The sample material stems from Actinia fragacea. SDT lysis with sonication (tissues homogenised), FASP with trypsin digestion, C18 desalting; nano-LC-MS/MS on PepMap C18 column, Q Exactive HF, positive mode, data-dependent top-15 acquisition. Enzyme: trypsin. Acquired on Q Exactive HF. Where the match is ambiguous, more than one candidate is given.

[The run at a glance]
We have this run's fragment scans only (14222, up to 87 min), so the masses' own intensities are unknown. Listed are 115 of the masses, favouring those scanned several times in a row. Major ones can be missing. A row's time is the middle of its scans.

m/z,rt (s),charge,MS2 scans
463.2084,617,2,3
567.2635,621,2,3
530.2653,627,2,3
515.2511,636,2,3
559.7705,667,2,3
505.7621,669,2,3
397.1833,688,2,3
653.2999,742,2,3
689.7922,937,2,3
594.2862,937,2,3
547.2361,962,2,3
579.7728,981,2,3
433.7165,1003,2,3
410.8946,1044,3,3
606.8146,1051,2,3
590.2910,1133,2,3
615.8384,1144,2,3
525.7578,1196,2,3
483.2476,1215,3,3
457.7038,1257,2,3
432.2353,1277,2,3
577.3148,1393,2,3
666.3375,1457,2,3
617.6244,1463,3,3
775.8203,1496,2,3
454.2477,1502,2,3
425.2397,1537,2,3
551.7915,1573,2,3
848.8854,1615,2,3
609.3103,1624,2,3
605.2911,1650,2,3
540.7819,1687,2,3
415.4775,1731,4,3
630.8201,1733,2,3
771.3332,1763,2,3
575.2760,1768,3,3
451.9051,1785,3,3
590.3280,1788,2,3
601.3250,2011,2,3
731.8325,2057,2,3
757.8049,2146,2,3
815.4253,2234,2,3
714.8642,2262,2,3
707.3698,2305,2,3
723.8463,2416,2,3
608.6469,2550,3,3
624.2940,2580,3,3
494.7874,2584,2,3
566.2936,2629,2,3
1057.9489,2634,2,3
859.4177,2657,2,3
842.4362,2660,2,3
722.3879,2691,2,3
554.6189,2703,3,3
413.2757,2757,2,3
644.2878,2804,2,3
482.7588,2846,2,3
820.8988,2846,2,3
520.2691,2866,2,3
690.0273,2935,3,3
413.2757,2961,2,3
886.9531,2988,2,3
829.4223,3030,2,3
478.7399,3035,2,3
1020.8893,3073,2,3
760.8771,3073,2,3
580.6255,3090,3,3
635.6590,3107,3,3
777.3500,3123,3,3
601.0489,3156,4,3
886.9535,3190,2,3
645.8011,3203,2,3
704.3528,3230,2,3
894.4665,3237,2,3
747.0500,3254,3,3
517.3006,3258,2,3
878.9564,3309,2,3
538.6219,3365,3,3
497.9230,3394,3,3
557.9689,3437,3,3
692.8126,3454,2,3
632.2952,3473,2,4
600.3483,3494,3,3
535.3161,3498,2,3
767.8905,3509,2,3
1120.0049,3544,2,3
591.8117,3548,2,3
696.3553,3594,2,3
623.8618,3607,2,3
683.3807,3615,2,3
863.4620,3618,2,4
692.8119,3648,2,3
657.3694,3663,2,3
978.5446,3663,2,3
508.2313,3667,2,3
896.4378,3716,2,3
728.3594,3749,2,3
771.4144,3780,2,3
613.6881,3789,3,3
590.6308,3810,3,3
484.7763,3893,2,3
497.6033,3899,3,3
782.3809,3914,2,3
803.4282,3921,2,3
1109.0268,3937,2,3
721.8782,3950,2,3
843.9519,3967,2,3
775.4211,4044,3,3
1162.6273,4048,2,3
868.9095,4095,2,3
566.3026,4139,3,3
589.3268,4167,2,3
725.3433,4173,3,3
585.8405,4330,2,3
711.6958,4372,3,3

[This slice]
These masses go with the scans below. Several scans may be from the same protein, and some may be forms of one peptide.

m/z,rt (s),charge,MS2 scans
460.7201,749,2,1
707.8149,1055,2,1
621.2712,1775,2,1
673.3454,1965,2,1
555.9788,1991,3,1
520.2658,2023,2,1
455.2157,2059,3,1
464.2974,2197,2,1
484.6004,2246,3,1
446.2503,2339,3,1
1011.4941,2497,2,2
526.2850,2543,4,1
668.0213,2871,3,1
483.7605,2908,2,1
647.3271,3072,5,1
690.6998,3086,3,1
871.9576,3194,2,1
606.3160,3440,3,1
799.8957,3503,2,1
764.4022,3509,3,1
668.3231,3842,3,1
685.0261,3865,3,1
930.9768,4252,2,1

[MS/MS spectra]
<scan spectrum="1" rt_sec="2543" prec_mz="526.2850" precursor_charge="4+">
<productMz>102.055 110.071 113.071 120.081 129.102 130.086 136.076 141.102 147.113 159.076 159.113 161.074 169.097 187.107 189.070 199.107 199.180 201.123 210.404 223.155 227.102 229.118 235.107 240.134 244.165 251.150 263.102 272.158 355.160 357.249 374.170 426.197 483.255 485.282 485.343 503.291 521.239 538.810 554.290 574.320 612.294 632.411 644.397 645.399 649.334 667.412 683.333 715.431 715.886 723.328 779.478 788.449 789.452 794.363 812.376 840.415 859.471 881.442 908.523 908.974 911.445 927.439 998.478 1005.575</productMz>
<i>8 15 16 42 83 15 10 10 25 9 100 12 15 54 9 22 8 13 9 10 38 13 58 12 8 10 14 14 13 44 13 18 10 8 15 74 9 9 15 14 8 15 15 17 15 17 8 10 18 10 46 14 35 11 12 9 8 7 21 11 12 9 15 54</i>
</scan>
Peptide: VSVEEKPEGAAPEFFKPLK (secure)
Source protein: Titin-like isoform X3 (LOC116288075, A0A6P8HDK5, Actinia tenebrosa)
Annotation: imm(E) (102.06) | imm(F) (120.08) | y1-H2O (129.10) | y1-NH3 (130.09) | y1 (147.11) | a2 (159.11) | b2-H2O (169.10) | b2 (187.11) | internal PE-CO (199.11) | internal VE-CO (201.12) | internal PE (227.10) | internal VE (229.12) | internal AAP (240.13) | internal PEGA (355.16) | y3 (357.25) | internal PEF (374.17) | internal PEGAA (426.20) | y4 (485.34) | y8++ (503.29) | internal PEFF (521.24) | y9++ (538.81) | y5 (632.41) | internal PEFFK (649.33) | y13++ (715.89) | y6 (779.48) | y7 (908.52) | y16++ (908.97) | y8 (1005.58)

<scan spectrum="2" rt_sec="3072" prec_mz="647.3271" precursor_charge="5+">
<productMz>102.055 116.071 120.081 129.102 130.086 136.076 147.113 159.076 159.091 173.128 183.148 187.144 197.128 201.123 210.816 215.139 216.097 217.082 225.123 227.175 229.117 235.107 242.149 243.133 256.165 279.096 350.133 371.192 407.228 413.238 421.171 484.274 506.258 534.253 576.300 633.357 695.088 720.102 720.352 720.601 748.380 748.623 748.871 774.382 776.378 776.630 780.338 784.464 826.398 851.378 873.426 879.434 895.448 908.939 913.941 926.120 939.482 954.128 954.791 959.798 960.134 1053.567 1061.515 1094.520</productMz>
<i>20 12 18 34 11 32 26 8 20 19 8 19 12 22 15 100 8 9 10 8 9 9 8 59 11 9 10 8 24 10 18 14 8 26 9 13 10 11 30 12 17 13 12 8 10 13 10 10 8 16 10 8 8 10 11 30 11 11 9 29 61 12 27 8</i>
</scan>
Peptide: IEITGTPRPEIEWYKDDKPIADEEPYK (probable)
Source protein: Titin-like isoform X3 (LOC116288075, A0A6P8HDK5, Actinia tenebrosa)
Annotation: imm(E) (102.06) | y1-H2O (129.10) | y1-NH3 (130.09) | imm(Y) (136.08) | y1 (147.11) | imm(W) (159.09) | a2 (215.14) | b2-H2O (225.12) | b2 (243.13) | y3 (407.23) | y13++ (774.38) | y6 (780.34) | y7 (851.38) | y21+++ (873.43) | y23+++ (926.12) | y24+++ (959.80) | y24+++ isotope (960.13) | y9 (1061.52)

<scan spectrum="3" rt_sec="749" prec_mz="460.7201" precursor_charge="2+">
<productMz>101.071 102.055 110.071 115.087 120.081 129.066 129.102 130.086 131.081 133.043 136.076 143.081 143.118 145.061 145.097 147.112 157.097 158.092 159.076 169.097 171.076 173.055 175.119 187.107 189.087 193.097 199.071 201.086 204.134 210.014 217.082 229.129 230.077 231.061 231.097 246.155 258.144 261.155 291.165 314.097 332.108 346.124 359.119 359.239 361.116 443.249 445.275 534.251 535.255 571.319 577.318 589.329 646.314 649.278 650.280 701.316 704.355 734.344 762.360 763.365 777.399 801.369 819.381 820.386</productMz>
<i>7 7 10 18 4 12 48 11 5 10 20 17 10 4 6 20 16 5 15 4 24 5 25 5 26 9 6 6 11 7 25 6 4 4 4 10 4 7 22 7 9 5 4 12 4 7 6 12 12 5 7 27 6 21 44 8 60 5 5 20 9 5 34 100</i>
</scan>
Peptide: TDDETIAR (secure)
Source protein: Titin-like isoform X3 (LOC116288075, A0A6P8HDK5, Actinia tenebrosa)
Annotation: imm(E) (102.06) | y1-NH3 (158.09) | y1 (175.12) | a2 (189.09) | b2-H2O (199.07) | b2 (217.08) | y2-NH3 (229.13) | y2 (246.16) | b3-H2O (314.10) | b3 (332.11) | internal DET (346.12) | y3 (359.24) | y5-H2O (571.32) | y5 (589.33) | y6 (704.36) | y7-H2O (801.37) | y7 (819.38)

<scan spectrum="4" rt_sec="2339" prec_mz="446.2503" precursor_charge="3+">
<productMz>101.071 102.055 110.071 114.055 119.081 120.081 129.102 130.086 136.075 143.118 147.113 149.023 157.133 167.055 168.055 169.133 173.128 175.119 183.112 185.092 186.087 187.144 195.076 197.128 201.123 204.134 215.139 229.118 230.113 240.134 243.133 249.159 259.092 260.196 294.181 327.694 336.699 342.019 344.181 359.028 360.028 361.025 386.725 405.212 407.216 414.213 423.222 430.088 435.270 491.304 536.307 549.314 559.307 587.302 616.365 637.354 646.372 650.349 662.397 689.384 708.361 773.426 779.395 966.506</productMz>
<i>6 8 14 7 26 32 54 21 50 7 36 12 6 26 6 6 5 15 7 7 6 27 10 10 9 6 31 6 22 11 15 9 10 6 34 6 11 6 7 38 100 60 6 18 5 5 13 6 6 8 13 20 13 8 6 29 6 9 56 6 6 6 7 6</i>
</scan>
Peptide: IEKDTITLEFK (secure)
Source protein: Titin-like isoform X3 (LOC116288075, A0A6P8HDK5, Actinia tenebrosa)
Annotation: imm(E) (102.06) | imm(F) (120.08) | y1-H2O (129.10) | y1-NH3 (130.09) | y1 (147.11) | a2 (215.14) | b2 (243.13) | y2 (294.18) | internal TLE (344.18) | y3-H2O (405.21) | y3 (423.22) | y4 (536.31) | a5 (559.31) | b5 (587.30) | y5 (637.35) | y8 (966.51)

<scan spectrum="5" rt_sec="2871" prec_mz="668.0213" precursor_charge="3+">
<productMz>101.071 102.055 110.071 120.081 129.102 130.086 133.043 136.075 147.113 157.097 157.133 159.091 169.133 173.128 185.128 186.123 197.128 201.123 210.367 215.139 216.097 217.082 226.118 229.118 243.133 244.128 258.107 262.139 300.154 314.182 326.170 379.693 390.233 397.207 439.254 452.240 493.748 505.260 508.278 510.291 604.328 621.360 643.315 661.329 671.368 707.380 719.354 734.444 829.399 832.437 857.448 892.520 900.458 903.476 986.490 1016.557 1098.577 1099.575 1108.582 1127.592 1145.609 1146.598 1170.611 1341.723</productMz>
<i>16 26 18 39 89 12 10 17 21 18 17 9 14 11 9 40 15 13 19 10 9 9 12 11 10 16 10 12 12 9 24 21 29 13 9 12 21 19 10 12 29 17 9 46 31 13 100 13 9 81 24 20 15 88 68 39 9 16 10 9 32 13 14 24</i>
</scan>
Peptide: GKQEFAPVELAIDVDKDK (secure)
Source protein: Titin-like isoform X3 (LOC116288075, A0A6P8HDK5, Actinia tenebrosa)
Annotation: imm(Q) (101.07) | imm(E) (102.06) | imm(F) (120.08) | y1-H2O (129.10) | y1-NH3 (130.09) | y1 (147.11) | internal LA-CO (157.13) | internal PV-CO (169.13) | internal LA (185.13) | b2 (186.12) | internal PV (197.13) | internal VE-CO (201.12) | internal EL-CO (215.14) | internal VE (229.12) | internal EL (243.13) | y2-H2O (244.13) | internal QE (258.11) | y2 (262.14) | internal AID (300.15) | b3 (314.18) | internal PVE (326.17) | b7++ (379.69) | y3 (390.23) | internal APVE (397.21) | internal PVEL (439.25) | y8++ (452.24) | b9++ (493.75) | y4 (505.26) | internal PVELA (510.29) | y5 (604.33) | b6-H2O (643.32) | b6 (661.33) | y12++ (671.37) | y6 (719.35) | y7 (832.44) | b8 (857.45) | y16-NH3++ (900.46) | y8 (903.48) | b9 (986.49) | y9 (1016.56) | b10 (1099.58) | y10-H2O (1127.59) | y10 (1145.61) | b11 (1170.61) | y12 (1341.72)

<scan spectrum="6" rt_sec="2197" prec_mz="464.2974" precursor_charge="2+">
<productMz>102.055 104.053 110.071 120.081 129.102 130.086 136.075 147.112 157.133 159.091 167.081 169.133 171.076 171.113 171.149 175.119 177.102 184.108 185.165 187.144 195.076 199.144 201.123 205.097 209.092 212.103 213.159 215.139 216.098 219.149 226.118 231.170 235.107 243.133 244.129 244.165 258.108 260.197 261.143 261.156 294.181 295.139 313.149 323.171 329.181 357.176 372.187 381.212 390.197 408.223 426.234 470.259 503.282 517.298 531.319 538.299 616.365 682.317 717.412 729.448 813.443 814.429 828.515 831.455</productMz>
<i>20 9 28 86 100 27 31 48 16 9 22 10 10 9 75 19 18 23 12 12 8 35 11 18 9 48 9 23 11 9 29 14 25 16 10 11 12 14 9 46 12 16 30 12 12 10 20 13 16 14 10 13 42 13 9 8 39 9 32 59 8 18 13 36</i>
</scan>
Peptide: VVLVQELK (secure)
Source protein: Titin-like isoform X3 (LOC116288075, A0A6P8HDK5, Actinia tenebrosa)
Annotation: imm(E) (102.06) | y1-H2O (129.10) | y1-NH3 (130.09) | y1 (147.11) | a2 (171.15) | b2 (199.14) | y2 (260.20) | internal VQE (357.18) | internal LVQE (470.26) | y4 (517.30) | y5 (616.37) | y6 (729.45) | y7 (828.52)

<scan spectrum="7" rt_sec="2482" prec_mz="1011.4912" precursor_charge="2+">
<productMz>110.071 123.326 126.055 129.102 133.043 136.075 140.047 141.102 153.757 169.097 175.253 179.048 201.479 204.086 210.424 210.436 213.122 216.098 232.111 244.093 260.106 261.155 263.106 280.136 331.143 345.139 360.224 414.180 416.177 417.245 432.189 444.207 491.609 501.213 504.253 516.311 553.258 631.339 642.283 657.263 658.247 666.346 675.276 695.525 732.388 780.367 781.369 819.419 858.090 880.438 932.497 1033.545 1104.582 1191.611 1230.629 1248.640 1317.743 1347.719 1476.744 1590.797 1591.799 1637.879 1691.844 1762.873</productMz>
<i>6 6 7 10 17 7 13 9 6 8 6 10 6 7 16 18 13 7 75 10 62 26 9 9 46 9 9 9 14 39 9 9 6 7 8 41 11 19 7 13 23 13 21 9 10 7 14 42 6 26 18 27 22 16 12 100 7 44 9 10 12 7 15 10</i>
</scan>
Peptide: C[+57.0215]VATNEVGSATLSTDVGVNK (secure)
Source protein: Titin-like isoform X3 (LOC116288075, A0A6P8HDK5, Actinia tenebrosa)
Annotation: y1-H2O (129.10) | a1 (133.04) | internal TN (216.10) | a2 (232.11) | internal NE (244.09) | b2 (260.11) | y2 (261.16) | b3 (331.14) | internal TNE (345.14) | y3 (360.22) | b4-H2O (414.18) | internal ATNE (416.18) | y4 (417.25) | b4 (432.19) | internal TNEV (444.21) | y5 (516.31) | y6 (631.34) | b6-H2O (657.26) | b6-NH3 (658.25) | b6 (675.28) | y7 (732.39) | y8 (819.42) | y9 (932.50) | y10 (1033.55) | y11 (1104.58) | y12 (1191.61) | y13-H2O (1230.63) | y13 (1248.64) | y14 (1347.72) | y15 (1476.74) | y16 (1590.80) | y16 isotope (1591.80) | y17 (1691.84) | y18 (1762.87)

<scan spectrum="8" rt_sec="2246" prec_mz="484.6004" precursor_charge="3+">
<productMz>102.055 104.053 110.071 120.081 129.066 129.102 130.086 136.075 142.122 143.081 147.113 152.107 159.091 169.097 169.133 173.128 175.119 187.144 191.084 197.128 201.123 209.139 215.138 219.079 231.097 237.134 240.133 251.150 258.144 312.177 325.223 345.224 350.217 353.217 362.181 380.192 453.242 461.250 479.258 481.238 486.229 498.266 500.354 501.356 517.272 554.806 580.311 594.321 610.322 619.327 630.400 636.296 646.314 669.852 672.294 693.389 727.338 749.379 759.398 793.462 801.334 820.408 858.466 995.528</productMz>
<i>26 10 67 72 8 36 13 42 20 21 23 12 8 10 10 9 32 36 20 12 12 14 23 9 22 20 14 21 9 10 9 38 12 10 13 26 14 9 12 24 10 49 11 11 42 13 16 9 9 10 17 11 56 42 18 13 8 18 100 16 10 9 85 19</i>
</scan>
Peptide: LTELHVIEGDAVR (secure)
Source protein: Titin-like isoform X3 (LOC116288075, A0A6P8HDK5, Actinia tenebrosa)
Annotation: imm(E) (102.06) | imm(H) (110.07) | y1 (175.12) | a2 (187.14) | b2-H2O (197.13) | internal HV-CO (209.14) | b2 (215.14) | internal TE (231.10) | internal HV (237.13) | internal LH (251.15) | y3 (345.22) | internal LHV (350.22) | internal ELH-H2O (362.18) | internal ELH (380.19) | internal ELHV (479.26) | internal TELH (481.24) | y9++ (498.27) | y5 (517.27) | y10++ (554.81) | b5 (594.32) | y11-H2O++ (610.32) | y11++ (619.33) | y6 (646.31) | y12++ (669.85) | b6 (693.39) | y7 (759.40) | y8 (858.47) | y9 (995.53)

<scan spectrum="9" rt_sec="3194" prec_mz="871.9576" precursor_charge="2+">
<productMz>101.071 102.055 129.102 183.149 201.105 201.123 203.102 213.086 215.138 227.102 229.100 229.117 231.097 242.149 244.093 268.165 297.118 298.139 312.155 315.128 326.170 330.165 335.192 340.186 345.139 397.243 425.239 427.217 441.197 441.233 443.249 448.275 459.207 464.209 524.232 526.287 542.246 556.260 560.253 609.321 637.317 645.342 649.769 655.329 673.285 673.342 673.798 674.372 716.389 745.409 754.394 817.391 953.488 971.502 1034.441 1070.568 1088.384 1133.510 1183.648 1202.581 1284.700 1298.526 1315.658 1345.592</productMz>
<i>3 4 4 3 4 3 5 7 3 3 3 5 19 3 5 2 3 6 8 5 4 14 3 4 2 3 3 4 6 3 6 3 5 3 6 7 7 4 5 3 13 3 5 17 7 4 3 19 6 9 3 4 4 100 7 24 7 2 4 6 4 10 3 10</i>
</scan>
Peptide: TEVETLVPEAPEITSK (secure)
Source protein: Titin-like isoform X3 (LOC116288075, A0A6P8HDK5, Actinia tenebrosa)
Annotation: imm(E) (102.06) | y1-H2O (129.10) | internal EV-CO (201.12) | a2 (203.10) | b2-H2O (213.09) | internal TL (215.14) | internal PE (227.10) | internal EV (229.12) | b2 (231.10) | internal PEA (298.14) | b3-H2O (312.16) | internal VPE (326.17) | b3 (330.17) | y3 (335.19) | internal PEI (340.19) | b4-H2O (441.20) | internal PEIT (441.23) | internal VETL (443.25) | y4 (448.28) | b4 (459.21) | internal PEAPE (524.23) | b5-H2O (542.25) | b5 (560.25) | internal PEAPEI (637.32) | a6 (645.34) | b6-H2O (655.33) | b6 (673.34) | y6 (674.37) | y7 (745.41) | b7-H2O (754.39) | y9-H2O (953.49) | y9 (971.50) | y10 (1070.57) | y11 (1183.65) | y12 (1284.70)

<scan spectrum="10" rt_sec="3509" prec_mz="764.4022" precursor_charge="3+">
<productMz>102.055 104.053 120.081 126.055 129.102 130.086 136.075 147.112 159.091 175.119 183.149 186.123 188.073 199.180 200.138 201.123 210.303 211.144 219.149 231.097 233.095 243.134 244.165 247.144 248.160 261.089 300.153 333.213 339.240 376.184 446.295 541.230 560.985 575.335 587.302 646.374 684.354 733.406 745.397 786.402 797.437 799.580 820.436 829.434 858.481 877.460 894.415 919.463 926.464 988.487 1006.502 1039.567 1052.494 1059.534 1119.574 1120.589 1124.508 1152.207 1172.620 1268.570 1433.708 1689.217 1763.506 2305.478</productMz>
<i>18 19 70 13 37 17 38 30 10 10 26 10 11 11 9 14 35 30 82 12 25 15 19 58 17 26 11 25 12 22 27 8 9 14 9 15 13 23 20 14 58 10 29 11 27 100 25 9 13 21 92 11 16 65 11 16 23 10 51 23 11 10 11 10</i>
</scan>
Peptide: FVEPLKDTELIEGSSAELSVK (secure)
Source protein: Titin-like isoform X3 (LOC116288075, A0A6P8HDK5, Actinia tenebrosa)
Annotation: imm(E) (102.06) | imm(F) (120.08) | y1-H2O (129.10) | y1-NH3 (130.09) | y1 (147.11) | internal PL-CO (183.15) | internal LS (201.12) | internal PL (211.14) | a2 (219.15) | internal TE (231.10) | internal EL (243.13) | b2 (247.14) | internal IEG (300.15) | y3 (333.21) | internal PLK (339.24) | b3 (376.18) | y4 (446.30) | y5 (575.34) | y6 (646.37) | internal PLKDTE (684.35) | y7 (733.41) | y8 (820.44) | b7 (829.43) | y9 (877.46) | y10-H2O (988.49) | y10 (1006.50) | b9 (1059.53) | y11 (1119.57) | b10 (1172.62)

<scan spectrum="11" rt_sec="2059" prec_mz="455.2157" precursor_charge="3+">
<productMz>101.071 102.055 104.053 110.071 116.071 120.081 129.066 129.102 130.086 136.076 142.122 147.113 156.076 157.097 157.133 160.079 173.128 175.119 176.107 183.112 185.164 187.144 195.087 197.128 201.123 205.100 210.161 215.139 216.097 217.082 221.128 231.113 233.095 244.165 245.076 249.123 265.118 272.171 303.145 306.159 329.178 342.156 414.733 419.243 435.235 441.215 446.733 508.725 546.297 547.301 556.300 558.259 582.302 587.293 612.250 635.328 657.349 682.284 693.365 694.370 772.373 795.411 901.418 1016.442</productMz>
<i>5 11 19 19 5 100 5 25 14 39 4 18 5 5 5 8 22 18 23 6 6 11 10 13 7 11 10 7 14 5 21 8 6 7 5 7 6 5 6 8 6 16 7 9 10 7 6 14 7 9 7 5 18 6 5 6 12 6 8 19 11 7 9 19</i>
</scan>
Peptide: FTVDEDTHIMR (secure)
Source protein: Titin-like isoform X3 (LOC116288075, A0A6P8HDK5, Actinia tenebrosa)
Annotation: imm(E) (102.06) | imm(M) (104.05) | imm(H) (110.07) | imm(F) (120.08) | y1 (175.12) | a2 (221.13) | b2-H2O (231.11) | b2 (249.12) | y2 (306.16) | y5++ (329.18) | y3 (419.24) | y8++ (508.73) | y4 (556.30) | y9++ (558.26) | y5 (657.35) | y6 (772.37) | y7 (901.42) | y8 (1016.44)

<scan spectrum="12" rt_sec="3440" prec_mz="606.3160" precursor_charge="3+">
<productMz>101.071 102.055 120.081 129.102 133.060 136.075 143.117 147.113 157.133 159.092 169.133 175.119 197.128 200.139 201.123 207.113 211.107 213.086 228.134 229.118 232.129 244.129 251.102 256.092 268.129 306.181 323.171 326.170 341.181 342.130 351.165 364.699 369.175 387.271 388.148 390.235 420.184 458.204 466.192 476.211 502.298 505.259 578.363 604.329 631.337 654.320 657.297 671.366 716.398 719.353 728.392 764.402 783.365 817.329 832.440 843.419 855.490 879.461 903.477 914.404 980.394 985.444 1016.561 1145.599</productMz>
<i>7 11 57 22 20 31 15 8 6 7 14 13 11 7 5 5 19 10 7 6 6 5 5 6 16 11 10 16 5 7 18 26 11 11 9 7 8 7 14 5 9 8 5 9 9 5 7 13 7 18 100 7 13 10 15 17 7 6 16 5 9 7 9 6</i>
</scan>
Relative to scan 5, the neutral mass is about 185.12 Da lighter. Shared peaks include that scan's y4, y5, y6, y7, y8, y9, y10 and y12++. Shifted by that mass: that scan's b6 to 476.21 (b4 here).
Peptide: QEFAPVELAIDVDKDK (secure)
Source protein: Titin-like isoform X3 (LOC116288075, A0A6P8HDK5, Actinia tenebrosa)
Annotation: a1 (101.07) | imm(E) (102.06) | imm(F) (120.08) | y1-H2O (129.10) | y1 (147.11) | y2-H2O (244.13) | internal PVE (326.17) | b3-NH3 (388.15) | y3 (390.24) | b4-H2O (458.20) | b4 (476.21) | y4 (505.26) | y5 (604.33) | b6-H2O (654.32) | y12++ (671.37) | y6 (719.35) | b7-H2O (783.37) | y7 (832.44) | y8 (903.48) | y9 (1016.56) | y10 (1145.60)

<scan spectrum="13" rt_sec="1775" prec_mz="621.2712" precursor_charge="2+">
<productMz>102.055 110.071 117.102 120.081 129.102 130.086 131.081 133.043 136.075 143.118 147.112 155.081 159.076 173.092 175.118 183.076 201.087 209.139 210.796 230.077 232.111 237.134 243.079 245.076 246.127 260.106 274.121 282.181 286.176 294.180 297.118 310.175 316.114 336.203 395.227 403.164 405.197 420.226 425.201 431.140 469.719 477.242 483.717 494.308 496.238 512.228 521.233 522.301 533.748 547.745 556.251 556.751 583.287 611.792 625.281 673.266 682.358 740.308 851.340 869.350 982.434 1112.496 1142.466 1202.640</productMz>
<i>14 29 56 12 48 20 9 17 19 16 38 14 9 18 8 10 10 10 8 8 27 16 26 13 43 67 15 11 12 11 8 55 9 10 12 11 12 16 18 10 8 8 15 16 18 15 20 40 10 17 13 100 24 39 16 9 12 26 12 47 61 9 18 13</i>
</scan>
Peptide: VC[+57.0215]LEDEADYK (secure)
Source protein: Titin-like isoform X3 (LOC116288075, A0A6P8HDK5, Actinia tenebrosa)
Annotation: imm(E) (102.06) | y1-H2O (129.10) | y1-NH3 (130.09) | imm(C(cam)) (133.04) | imm(Y) (136.08) | y1 (147.11) | a2 (232.11) | b2 (260.11) | y2 (310.18) | internal DEA (316.11) | internal C[+57.0215]LE (403.16) | y3 (425.20) | internal DEAD (431.14) | y4 (496.24) | y5 (625.28) | y6 (740.31) | y7-H2O (851.34) | y7 (869.35) | y8 (982.43) | y9 (1142.47)

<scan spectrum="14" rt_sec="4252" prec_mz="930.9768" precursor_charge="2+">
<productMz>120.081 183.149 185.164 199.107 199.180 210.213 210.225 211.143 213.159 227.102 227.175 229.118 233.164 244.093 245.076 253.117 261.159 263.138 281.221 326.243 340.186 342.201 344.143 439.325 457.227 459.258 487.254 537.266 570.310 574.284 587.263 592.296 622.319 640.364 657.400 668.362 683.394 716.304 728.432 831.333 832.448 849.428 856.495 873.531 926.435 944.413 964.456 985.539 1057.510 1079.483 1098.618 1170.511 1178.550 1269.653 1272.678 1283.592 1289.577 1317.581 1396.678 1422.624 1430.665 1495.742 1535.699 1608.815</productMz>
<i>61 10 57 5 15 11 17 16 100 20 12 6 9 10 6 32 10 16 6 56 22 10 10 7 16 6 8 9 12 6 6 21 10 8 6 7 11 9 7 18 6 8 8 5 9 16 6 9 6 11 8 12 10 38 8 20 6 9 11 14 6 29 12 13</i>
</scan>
Peptide: VIIIDEVDDKEPELFS (secure)
Source protein: Titin-like isoform X3 (LOC116288075, A0A6P8HDK5, Actinia tenebrosa)
Annotation: imm(F) (120.08) | a2 (185.16) | internal EP-CO (199.11) | internal II-CO (199.18) | b2 (213.16) | internal EP (227.10) | internal II (227.18) | internal ID (229.12) | internal LF-CO (233.16) | internal DE (245.08) | y2 (253.12) | internal LF (261.16) | b3 (326.24) | internal PEL (340.19) | internal IID (342.20) | internal DEV (344.14) | b4 (439.33) | internal IDEV (457.23) | internal PELF (487.25) | y5-H2O (574.28) | y5 (592.30) | b6 (683.39) | y7 (849.43) | y8 (964.46) | y9 (1079.48) | y10 (1178.55) | b11 (1269.65) | y11-H2O (1289.58) | y12 (1422.62) | b13 (1495.74) | y13 (1535.70) | b14 (1608.82)

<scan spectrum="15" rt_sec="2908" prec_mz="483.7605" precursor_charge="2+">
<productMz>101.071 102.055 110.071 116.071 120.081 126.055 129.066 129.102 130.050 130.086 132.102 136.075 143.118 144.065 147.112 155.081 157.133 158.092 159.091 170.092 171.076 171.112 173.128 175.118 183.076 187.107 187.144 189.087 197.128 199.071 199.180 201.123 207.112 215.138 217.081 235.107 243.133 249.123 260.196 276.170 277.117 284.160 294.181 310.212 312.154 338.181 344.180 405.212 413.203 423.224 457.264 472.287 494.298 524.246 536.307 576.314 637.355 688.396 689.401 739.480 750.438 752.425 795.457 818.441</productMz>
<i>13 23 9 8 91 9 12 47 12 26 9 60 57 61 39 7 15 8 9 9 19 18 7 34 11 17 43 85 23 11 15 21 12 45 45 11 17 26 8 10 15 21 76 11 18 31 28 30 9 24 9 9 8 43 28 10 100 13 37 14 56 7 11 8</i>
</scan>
Against scan 4, this peptide measures about 370.22 Da lighter. Recurring here: that scan's y1, y2, y3, y4 and y5. Moved by the same mass: scan 4's b5 to 217.08 (b2 here).
Peptide: DTITLEFK (secure)
Source protein: Titin-like isoform X3 (LOC116288075, A0A6P8HDK5, Actinia tenebrosa)
Annotation: imm(E) (102.06) | imm(F) (120.08) | y1-H2O (129.10) | y1-NH3 (130.09) | y1 (147.11) | a2 (189.09) | b2-H2O (199.07) | b2 (217.08) | y2-H2O (276.17) | y2 (294.18) | b3-H2O (312.15) | internal TLE (344.18) | y3-H2O (405.21) | b4-H2O (413.20) | y3 (423.22) | internal ITLE (457.26) | y4 (536.31) | y5 (637.36) | y6 (750.44)

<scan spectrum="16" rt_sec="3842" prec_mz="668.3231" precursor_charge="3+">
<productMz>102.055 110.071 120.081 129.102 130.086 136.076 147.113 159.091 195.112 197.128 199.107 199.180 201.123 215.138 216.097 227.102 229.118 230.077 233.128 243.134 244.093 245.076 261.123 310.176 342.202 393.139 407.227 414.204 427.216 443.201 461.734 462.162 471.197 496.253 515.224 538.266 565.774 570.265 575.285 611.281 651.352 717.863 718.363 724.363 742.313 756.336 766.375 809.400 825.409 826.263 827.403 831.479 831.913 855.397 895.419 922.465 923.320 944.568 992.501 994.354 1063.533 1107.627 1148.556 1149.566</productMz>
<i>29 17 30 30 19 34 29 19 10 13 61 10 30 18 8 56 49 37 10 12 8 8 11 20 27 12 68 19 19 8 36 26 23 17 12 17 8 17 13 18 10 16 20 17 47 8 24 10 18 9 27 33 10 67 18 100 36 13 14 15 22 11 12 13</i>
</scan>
Peptide: FDAHVDGIPEPTIDWYK (secure)
Source protein: Titin-like isoform X3 (LOC116288075, A0A6P8HDK5, Actinia tenebrosa)
Annotation: imm(E) (102.06) | imm(H) (110.07) | imm(F) (120.08) | y1-H2O (129.10) | y1-NH3 (130.09) | imm(Y) (136.08) | y1 (147.11) | imm(W) (159.09) | internal TI-H2O (197.13) | internal PT (199.11) | internal ID-CO (201.12) | internal TI (215.14) | internal PE (227.10) | internal ID (229.12) | y2 (310.18) | internal PTID (427.22) | a4 (443.20) | y7++ (461.73) | b4 (471.20) | y3 (496.25) | y9-H2O++ (565.77) | b5 (570.27) | y4 (611.28) | y5 (724.36) | b7 (742.31) | y6 (825.41) | a8 (827.40) | b8 (855.40) | y7 (922.47) | y9 (1148.56) | y9 isotope (1149.57)
Probable co-eluting peptide: DNYLTVEEIIK (2+, m/z 668.85): b2 (230.08) | b3 (393.14) | y7 (831.48) | y8 (944.57) | y9 (1107.63)

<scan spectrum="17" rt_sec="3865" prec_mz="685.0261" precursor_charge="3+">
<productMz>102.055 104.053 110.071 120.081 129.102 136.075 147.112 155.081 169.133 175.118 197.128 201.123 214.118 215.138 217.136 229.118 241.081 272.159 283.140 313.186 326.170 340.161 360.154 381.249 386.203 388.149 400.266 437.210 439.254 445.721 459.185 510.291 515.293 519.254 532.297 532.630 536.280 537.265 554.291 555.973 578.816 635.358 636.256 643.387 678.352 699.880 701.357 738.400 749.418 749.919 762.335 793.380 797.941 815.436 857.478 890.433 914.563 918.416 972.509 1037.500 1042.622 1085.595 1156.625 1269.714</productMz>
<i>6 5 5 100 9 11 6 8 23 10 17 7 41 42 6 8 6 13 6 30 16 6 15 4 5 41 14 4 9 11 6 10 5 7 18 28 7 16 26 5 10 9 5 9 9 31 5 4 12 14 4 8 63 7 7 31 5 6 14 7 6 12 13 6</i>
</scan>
Peptide: [-17.0265]-QEFAPVELAIDVDKDKPR (secure)
Source protein: Titin-like isoform X3 (LOC116288075, A0A6P8HDK5, Actinia tenebrosa)
Annotation: imm(E) (102.06) | imm(F) (120.08) | internal PV-CO (169.13) | y1 (175.12) | internal PV (197.13) | internal VE-CO (201.12) | internal VE (229.12) | b2 (241.08) | internal PVE (326.17) | a3 (360.15) | b3 (388.15) | y3 (400.27) | internal PVEL (439.25) | b4 (459.19) | internal PVELA (510.29) | y4 (515.29) | y15+++ (555.97) | y10++ (578.82) | y11++ (635.36) | y5 (643.39) | y12++ (699.88) | y13++ (749.42) | y13++ isotope (749.92) | y14++ (797.94) | y7 (857.48) | y8 (972.51) | y9 (1085.60) | y10 (1156.63) | y11 (1269.71)

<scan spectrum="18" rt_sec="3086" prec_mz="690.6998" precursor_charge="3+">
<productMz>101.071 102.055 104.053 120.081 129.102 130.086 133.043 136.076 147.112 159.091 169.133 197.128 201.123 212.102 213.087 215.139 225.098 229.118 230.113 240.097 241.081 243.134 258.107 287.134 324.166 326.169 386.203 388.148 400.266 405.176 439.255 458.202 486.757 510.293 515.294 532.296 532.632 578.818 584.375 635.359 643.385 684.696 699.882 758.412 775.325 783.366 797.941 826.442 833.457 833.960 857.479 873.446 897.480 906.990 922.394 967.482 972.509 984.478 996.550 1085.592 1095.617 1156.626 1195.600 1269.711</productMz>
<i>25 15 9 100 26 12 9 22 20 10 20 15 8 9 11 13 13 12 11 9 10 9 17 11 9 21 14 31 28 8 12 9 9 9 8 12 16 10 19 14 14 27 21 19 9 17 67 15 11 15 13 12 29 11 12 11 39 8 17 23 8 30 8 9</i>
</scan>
Relative to scan 17, the neutral mass is about 17.02 Da heavier. Shared peaks include scan 17's y8, y9, y10, y10++, y11, y11++, y12++ and y14++. Shifted by that mass: scan 17's b2 to 258.11, b3 to 405.18.
Peptide: QEFAPVELAIDVDKDKPR (secure)
Source protein: Titin-like isoform X3 (LOC116288075, A0A6P8HDK5, Actinia tenebrosa)
Annotation: a1 (101.07) | imm(E) (102.06) | imm(F) (120.08) | internal PV-CO (169.13) | internal PV (197.13) | internal VE-CO (201.12) | internal EL-CO (215.14) | internal VE (229.12) | a2 (230.11) | b2-H2O (240.10) | b2-NH3 (241.08) | internal EL (243.13) | b2 (258.11) | internal PVE (326.17) | b3-NH3 (388.15) | y3 (400.27) | b3 (405.18) | internal PVEL (439.26) | b4-H2O (458.20) | y8++ (486.76) | internal PVELA (510.29) | y4 (515.29) | y10++ (578.82) | y11++ (635.36) | y5 (643.39) | parent-H2O+++ (684.70) | y12++ (699.88) | y6 (758.41) | b7-H2O (783.37) | y14++ (797.94) | y15++ (833.46) | y15++ isotope (833.96) | y7 (857.48) | y16++ (906.99) | b9-H2O (967.48) | y8 (972.51) | y9 (1085.59) | y10 (1156.63) | b11-H2O (1195.60) | y11 (1269.71)

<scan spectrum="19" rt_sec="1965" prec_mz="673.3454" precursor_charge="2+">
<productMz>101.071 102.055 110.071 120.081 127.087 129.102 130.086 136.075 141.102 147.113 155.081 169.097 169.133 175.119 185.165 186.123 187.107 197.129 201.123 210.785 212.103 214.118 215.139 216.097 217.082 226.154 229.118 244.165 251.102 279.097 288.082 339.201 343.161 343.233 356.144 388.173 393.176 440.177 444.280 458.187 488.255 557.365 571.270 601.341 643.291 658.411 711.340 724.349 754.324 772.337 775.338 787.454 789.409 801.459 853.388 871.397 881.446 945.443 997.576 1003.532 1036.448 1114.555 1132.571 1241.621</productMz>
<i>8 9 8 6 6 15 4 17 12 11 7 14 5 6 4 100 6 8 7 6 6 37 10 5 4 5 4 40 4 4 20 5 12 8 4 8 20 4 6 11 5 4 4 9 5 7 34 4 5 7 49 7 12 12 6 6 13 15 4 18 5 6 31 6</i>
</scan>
Peptide: NVESEETLTVPK (secure)
Source protein: Titin-like isoform X3 (LOC116288075, A0A6P8HDK5, Actinia tenebrosa)
Annotation: imm(E) (102.06) | y1-H2O (129.10) | y1-NH3 (130.09) | y1 (147.11) | a2 (186.12) | b2 (214.12) | y2-H2O (226.15) | y2 (244.17) | b3 (343.16) | y3 (343.23) | y4 (444.28) | y5 (557.37) | y6 (658.41) | y7 (787.45) | y9 (1003.53) | y10-H2O (1114.56) | y10 (1132.57)

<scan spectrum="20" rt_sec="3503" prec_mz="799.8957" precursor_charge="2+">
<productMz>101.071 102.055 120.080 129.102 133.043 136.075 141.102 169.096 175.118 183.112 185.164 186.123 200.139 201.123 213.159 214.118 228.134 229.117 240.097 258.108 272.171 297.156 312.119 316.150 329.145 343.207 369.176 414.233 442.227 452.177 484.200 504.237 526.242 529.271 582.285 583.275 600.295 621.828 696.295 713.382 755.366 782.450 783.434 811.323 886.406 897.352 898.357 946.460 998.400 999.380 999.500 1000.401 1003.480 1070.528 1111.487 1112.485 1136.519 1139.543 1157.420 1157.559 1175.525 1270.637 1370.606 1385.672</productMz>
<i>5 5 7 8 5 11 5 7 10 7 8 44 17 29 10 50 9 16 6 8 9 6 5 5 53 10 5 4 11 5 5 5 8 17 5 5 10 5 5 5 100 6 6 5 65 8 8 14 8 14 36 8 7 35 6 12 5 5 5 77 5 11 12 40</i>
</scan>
Peptide: NVDISALMPEGEAPR (secure)
Source protein: Titin-like isoform X3 (LOC116288075, A0A6P8HDK5, Actinia tenebrosa)
Annotation: imm(E) (102.06) | internal AP-CO (141.10) | internal AP (169.10) | y1 (175.12) | internal IS-H2O (183.11) | a2 (186.12) | internal IS (201.12) | b2 (214.12) | internal DI (229.12) | internal GEA-H2O (240.10) | internal GEA (258.11) | y2 (272.17) | b3-NH3 (312.12) | internal DIS (316.15) | b3 (329.15) | y3 (343.21) | a4 (414.23) | b4 (442.23) | internal PEGEA (484.20) | b6-H2O (582.29) | b6-NH3 (583.28) | b6 (600.30) | b7 (713.38) | y7 (755.37) | y8 (886.41) | y9 (999.50) | y11-H2O (1139.54) | y11 (1157.56) | y12 (1270.64) | y13 (1385.67)

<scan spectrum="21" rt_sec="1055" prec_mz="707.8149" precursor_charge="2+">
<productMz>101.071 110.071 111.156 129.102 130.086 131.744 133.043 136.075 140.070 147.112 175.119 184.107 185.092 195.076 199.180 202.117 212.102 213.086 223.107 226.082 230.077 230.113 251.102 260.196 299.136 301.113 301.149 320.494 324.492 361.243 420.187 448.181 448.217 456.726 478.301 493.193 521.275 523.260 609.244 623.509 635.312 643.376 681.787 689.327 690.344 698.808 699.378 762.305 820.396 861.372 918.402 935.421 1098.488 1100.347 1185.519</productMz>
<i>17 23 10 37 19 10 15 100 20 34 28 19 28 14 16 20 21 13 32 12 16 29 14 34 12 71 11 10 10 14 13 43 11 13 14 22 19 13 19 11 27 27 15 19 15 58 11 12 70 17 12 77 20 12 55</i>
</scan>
Peptide: QTSYDGQNC[+57.0215]TLK (secure)
Source protein: Titin-like isoform X3 (LOC116288075, A0A6P8HDK5, Actinia tenebrosa)
Annotation: a1 (101.07) | y1-H2O (129.10) | y1-NH3 (130.09) | imm(C(cam)) (133.04) | imm(Y) (136.08) | y1 (147.11) | a2 (202.12) | b2-H2O (212.10) | b2-NH3 (213.09) | internal SY-CO (223.11) | b2 (230.11) | internal SY (251.10) | y2 (260.20) | b3-H2O (299.14) | internal DGQ (301.11) | y3 (361.24) | y4 (521.28) | y5 (635.31) | parent-H2O++ (698.81) | b7-H2O (762.31) | y7 (820.40) | y8-NH3 (918.40) | y8 (935.42) | y9 (1098.49) | y10 (1185.52)

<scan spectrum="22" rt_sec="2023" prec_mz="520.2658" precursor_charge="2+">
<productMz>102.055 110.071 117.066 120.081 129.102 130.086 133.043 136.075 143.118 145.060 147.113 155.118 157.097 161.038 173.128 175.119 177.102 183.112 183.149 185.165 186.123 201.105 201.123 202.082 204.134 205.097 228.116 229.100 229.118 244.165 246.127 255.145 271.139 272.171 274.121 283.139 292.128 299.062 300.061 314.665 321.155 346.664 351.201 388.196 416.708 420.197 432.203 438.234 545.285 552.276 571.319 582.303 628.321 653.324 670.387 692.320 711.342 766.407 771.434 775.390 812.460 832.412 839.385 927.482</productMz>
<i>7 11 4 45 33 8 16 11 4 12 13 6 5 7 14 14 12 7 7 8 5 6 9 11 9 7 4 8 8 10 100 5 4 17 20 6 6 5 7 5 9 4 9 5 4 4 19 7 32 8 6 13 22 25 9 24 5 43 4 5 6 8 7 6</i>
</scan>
Peptide: C[+57.0215]IITNSFGK (secure)
Source protein: Titin-like isoform X3 (LOC116288075, A0A6P8HDK5, Actinia tenebrosa)
Annotation: imm(F) (120.08) | y1-H2O (129.10) | y1-NH3 (130.09) | a1 (133.04) | y1 (147.11) | y2-H2O (186.12) | y2 (204.13) | a2 (246.13) | b2 (274.12) | internal SFG (292.13) | y3 (351.20) | y4 (438.23) | y5 (552.28) | y6 (653.32) | y7 (766.41)

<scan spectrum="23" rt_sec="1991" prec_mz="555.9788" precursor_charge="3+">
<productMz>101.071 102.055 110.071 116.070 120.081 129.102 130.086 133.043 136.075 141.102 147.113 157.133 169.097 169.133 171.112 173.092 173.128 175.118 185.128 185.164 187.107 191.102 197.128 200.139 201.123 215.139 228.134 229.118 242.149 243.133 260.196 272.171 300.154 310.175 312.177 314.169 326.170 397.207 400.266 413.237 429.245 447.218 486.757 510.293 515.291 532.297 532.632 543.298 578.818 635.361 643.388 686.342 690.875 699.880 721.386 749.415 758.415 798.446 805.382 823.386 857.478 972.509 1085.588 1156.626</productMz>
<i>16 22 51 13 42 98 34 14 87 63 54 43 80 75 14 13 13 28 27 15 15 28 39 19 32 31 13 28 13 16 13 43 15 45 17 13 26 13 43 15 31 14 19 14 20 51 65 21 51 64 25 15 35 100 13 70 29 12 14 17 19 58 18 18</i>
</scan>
Against scan 18, the neutral mass is about 404.16 Da lighter. The peaks in common include scan 18's y7, y8, y8++, y9, y10, y10++, y11++ and y12++.
Peptide: APVELAIDVDKDKPR (secure)
Source protein: Titin-like isoform X3 (LOC116288075, A0A6P8HDK5, Actinia tenebrosa)
Annotation: imm(E) (102.06) | a2 (141.10) | internal LA-CO (157.13) | b2 (169.10) | internal PV-CO (169.13) | y1 (175.12) | internal LA (185.13) | internal PV (197.13) | internal VE-CO (201.12) | internal EL-CO (215.14) | internal VE (229.12) | internal EL (243.13) | y2 (272.17) | internal AID (300.15) | internal ELA (314.17) | internal PVE (326.17) | b4 (397.21) | y3 (400.27) | internal VELA (413.24) | y7++ (429.25) | y8++ (486.76) | b5 (510.29) | y4 (515.29) | y14+++ (532.30) | y14+++ isotope (532.63) | y9++ (543.30) | y10++ (578.82) | y11++ (635.36) | y5 (643.39) | y12-H2O++ (690.88) | y12++ (699.88) | y13++ (749.42) | y6 (758.42) | y7 (857.48) | y8 (972.51) | y9 (1085.59) | y10 (1156.63)

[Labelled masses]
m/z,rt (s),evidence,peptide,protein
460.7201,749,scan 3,TDDETIAR,Titin-like isoform X3 (A0A6P8HDK5)
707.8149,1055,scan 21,QTSYDGQNC[+57.0215]TLK,Titin-like isoform X3 (A0A6P8HDK5)
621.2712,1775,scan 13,VC[+57.0215]LEDEADYK,Titin-like isoform X3 (A0A6P8HDK5)
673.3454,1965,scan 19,NVESEETLTVPK,Titin-like isoform X3 (A0A6P8HDK5)
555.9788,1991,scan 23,APVELAIDVDKDKPR,Titin-like isoform X3 (A0A6P8HDK5)
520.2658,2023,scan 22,C[+57.0215]IITNSFGK,Titin-like isoform X3 (A0A6P8HDK5)
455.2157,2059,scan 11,FTVDEDTHIMR,Titin-like isoform X3 (A0A6P8HDK5)
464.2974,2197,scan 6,VVLVQELK,Titin-like isoform X3 (A0A6P8HDK5)
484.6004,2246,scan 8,LTELHVIEGDAVR,Titin-like isoform X3 (A0A6P8HDK5)
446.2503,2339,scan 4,IEKDTITLEFK,Titin-like isoform X3 (A0A6P8HDK5)
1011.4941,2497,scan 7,C[+57.0215]VATNEVGSATLSTDVGVNK,Titin-like isoform X3 (A0A6P8HDK5)
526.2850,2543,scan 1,VSVEEKPEGAAPEFFKPLK,Titin-like isoform X3 (A0A6P8HDK5)
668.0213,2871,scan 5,GKQEFAPVELAIDVDKDK,Titin-like isoform X3 (A0A6P8HDK5)
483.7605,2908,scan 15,DTITLEFK,Titin-like isoform X3 (A0A6P8HDK5)
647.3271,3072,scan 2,IEITGTPRPEIEWYKDDKPIADEEPYK,Titin-like isoform X3 (A0A6P8HDK5)
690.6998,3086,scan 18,QEFAPVELAIDVDKDKPR,Titin-like isoform X3 (A0A6P8HDK5)
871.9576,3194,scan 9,TEVETLVPEAPEITSK,Titin-like isoform X3 (A0A6P8HDK5)
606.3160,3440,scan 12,QEFAPVELAIDVDKDK,Titin-like isoform X3 (A0A6P8HDK5)
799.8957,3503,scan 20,NVDISALMPEGEAPR,Titin-like isoform X3 (A0A6P8HDK5)
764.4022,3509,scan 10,FVEPLKDTELIEGSSAELSVK,Titin-like isoform X3 (A0A6P8HDK5)
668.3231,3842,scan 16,FDAHVDGIPEPTIDWYK,Titin-like isoform X3 (A0A6P8HDK5)
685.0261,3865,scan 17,[-17.0265]-QEFAPVELAIDVDKDKPR,Titin-like isoform X3 (A0A6P8HDK5)
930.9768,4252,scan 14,VIIIDEVDDKEPELFS,Titin-like isoform X3 (A0A6P8HDK5)

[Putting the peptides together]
- Scans 1, 2, 3, 4, 5, 6, 7, 8, 9, 10, 11, 12, 13, 14, 15, 16, 17, 18, 19, 20, 21, 22 and 23: 22 peptides of Titin-like isoform X3 (LOC116288075, A0A6P8HDK5, Actinia tenebrosa). These scans cover residues 1806-1821, 2024-2031, 2615-2627, 3279-3288, 3359-3374, 3445-3471, 3500-3507, 3511-3529, 3729-3743, 3815-3823, 4002-4019, 4085-4102, 4310-4330, 4356-4366, 4706-4717, 4760-4776, 4984-4995, 5009-5028 and 5282-5292 of its 15255 residues.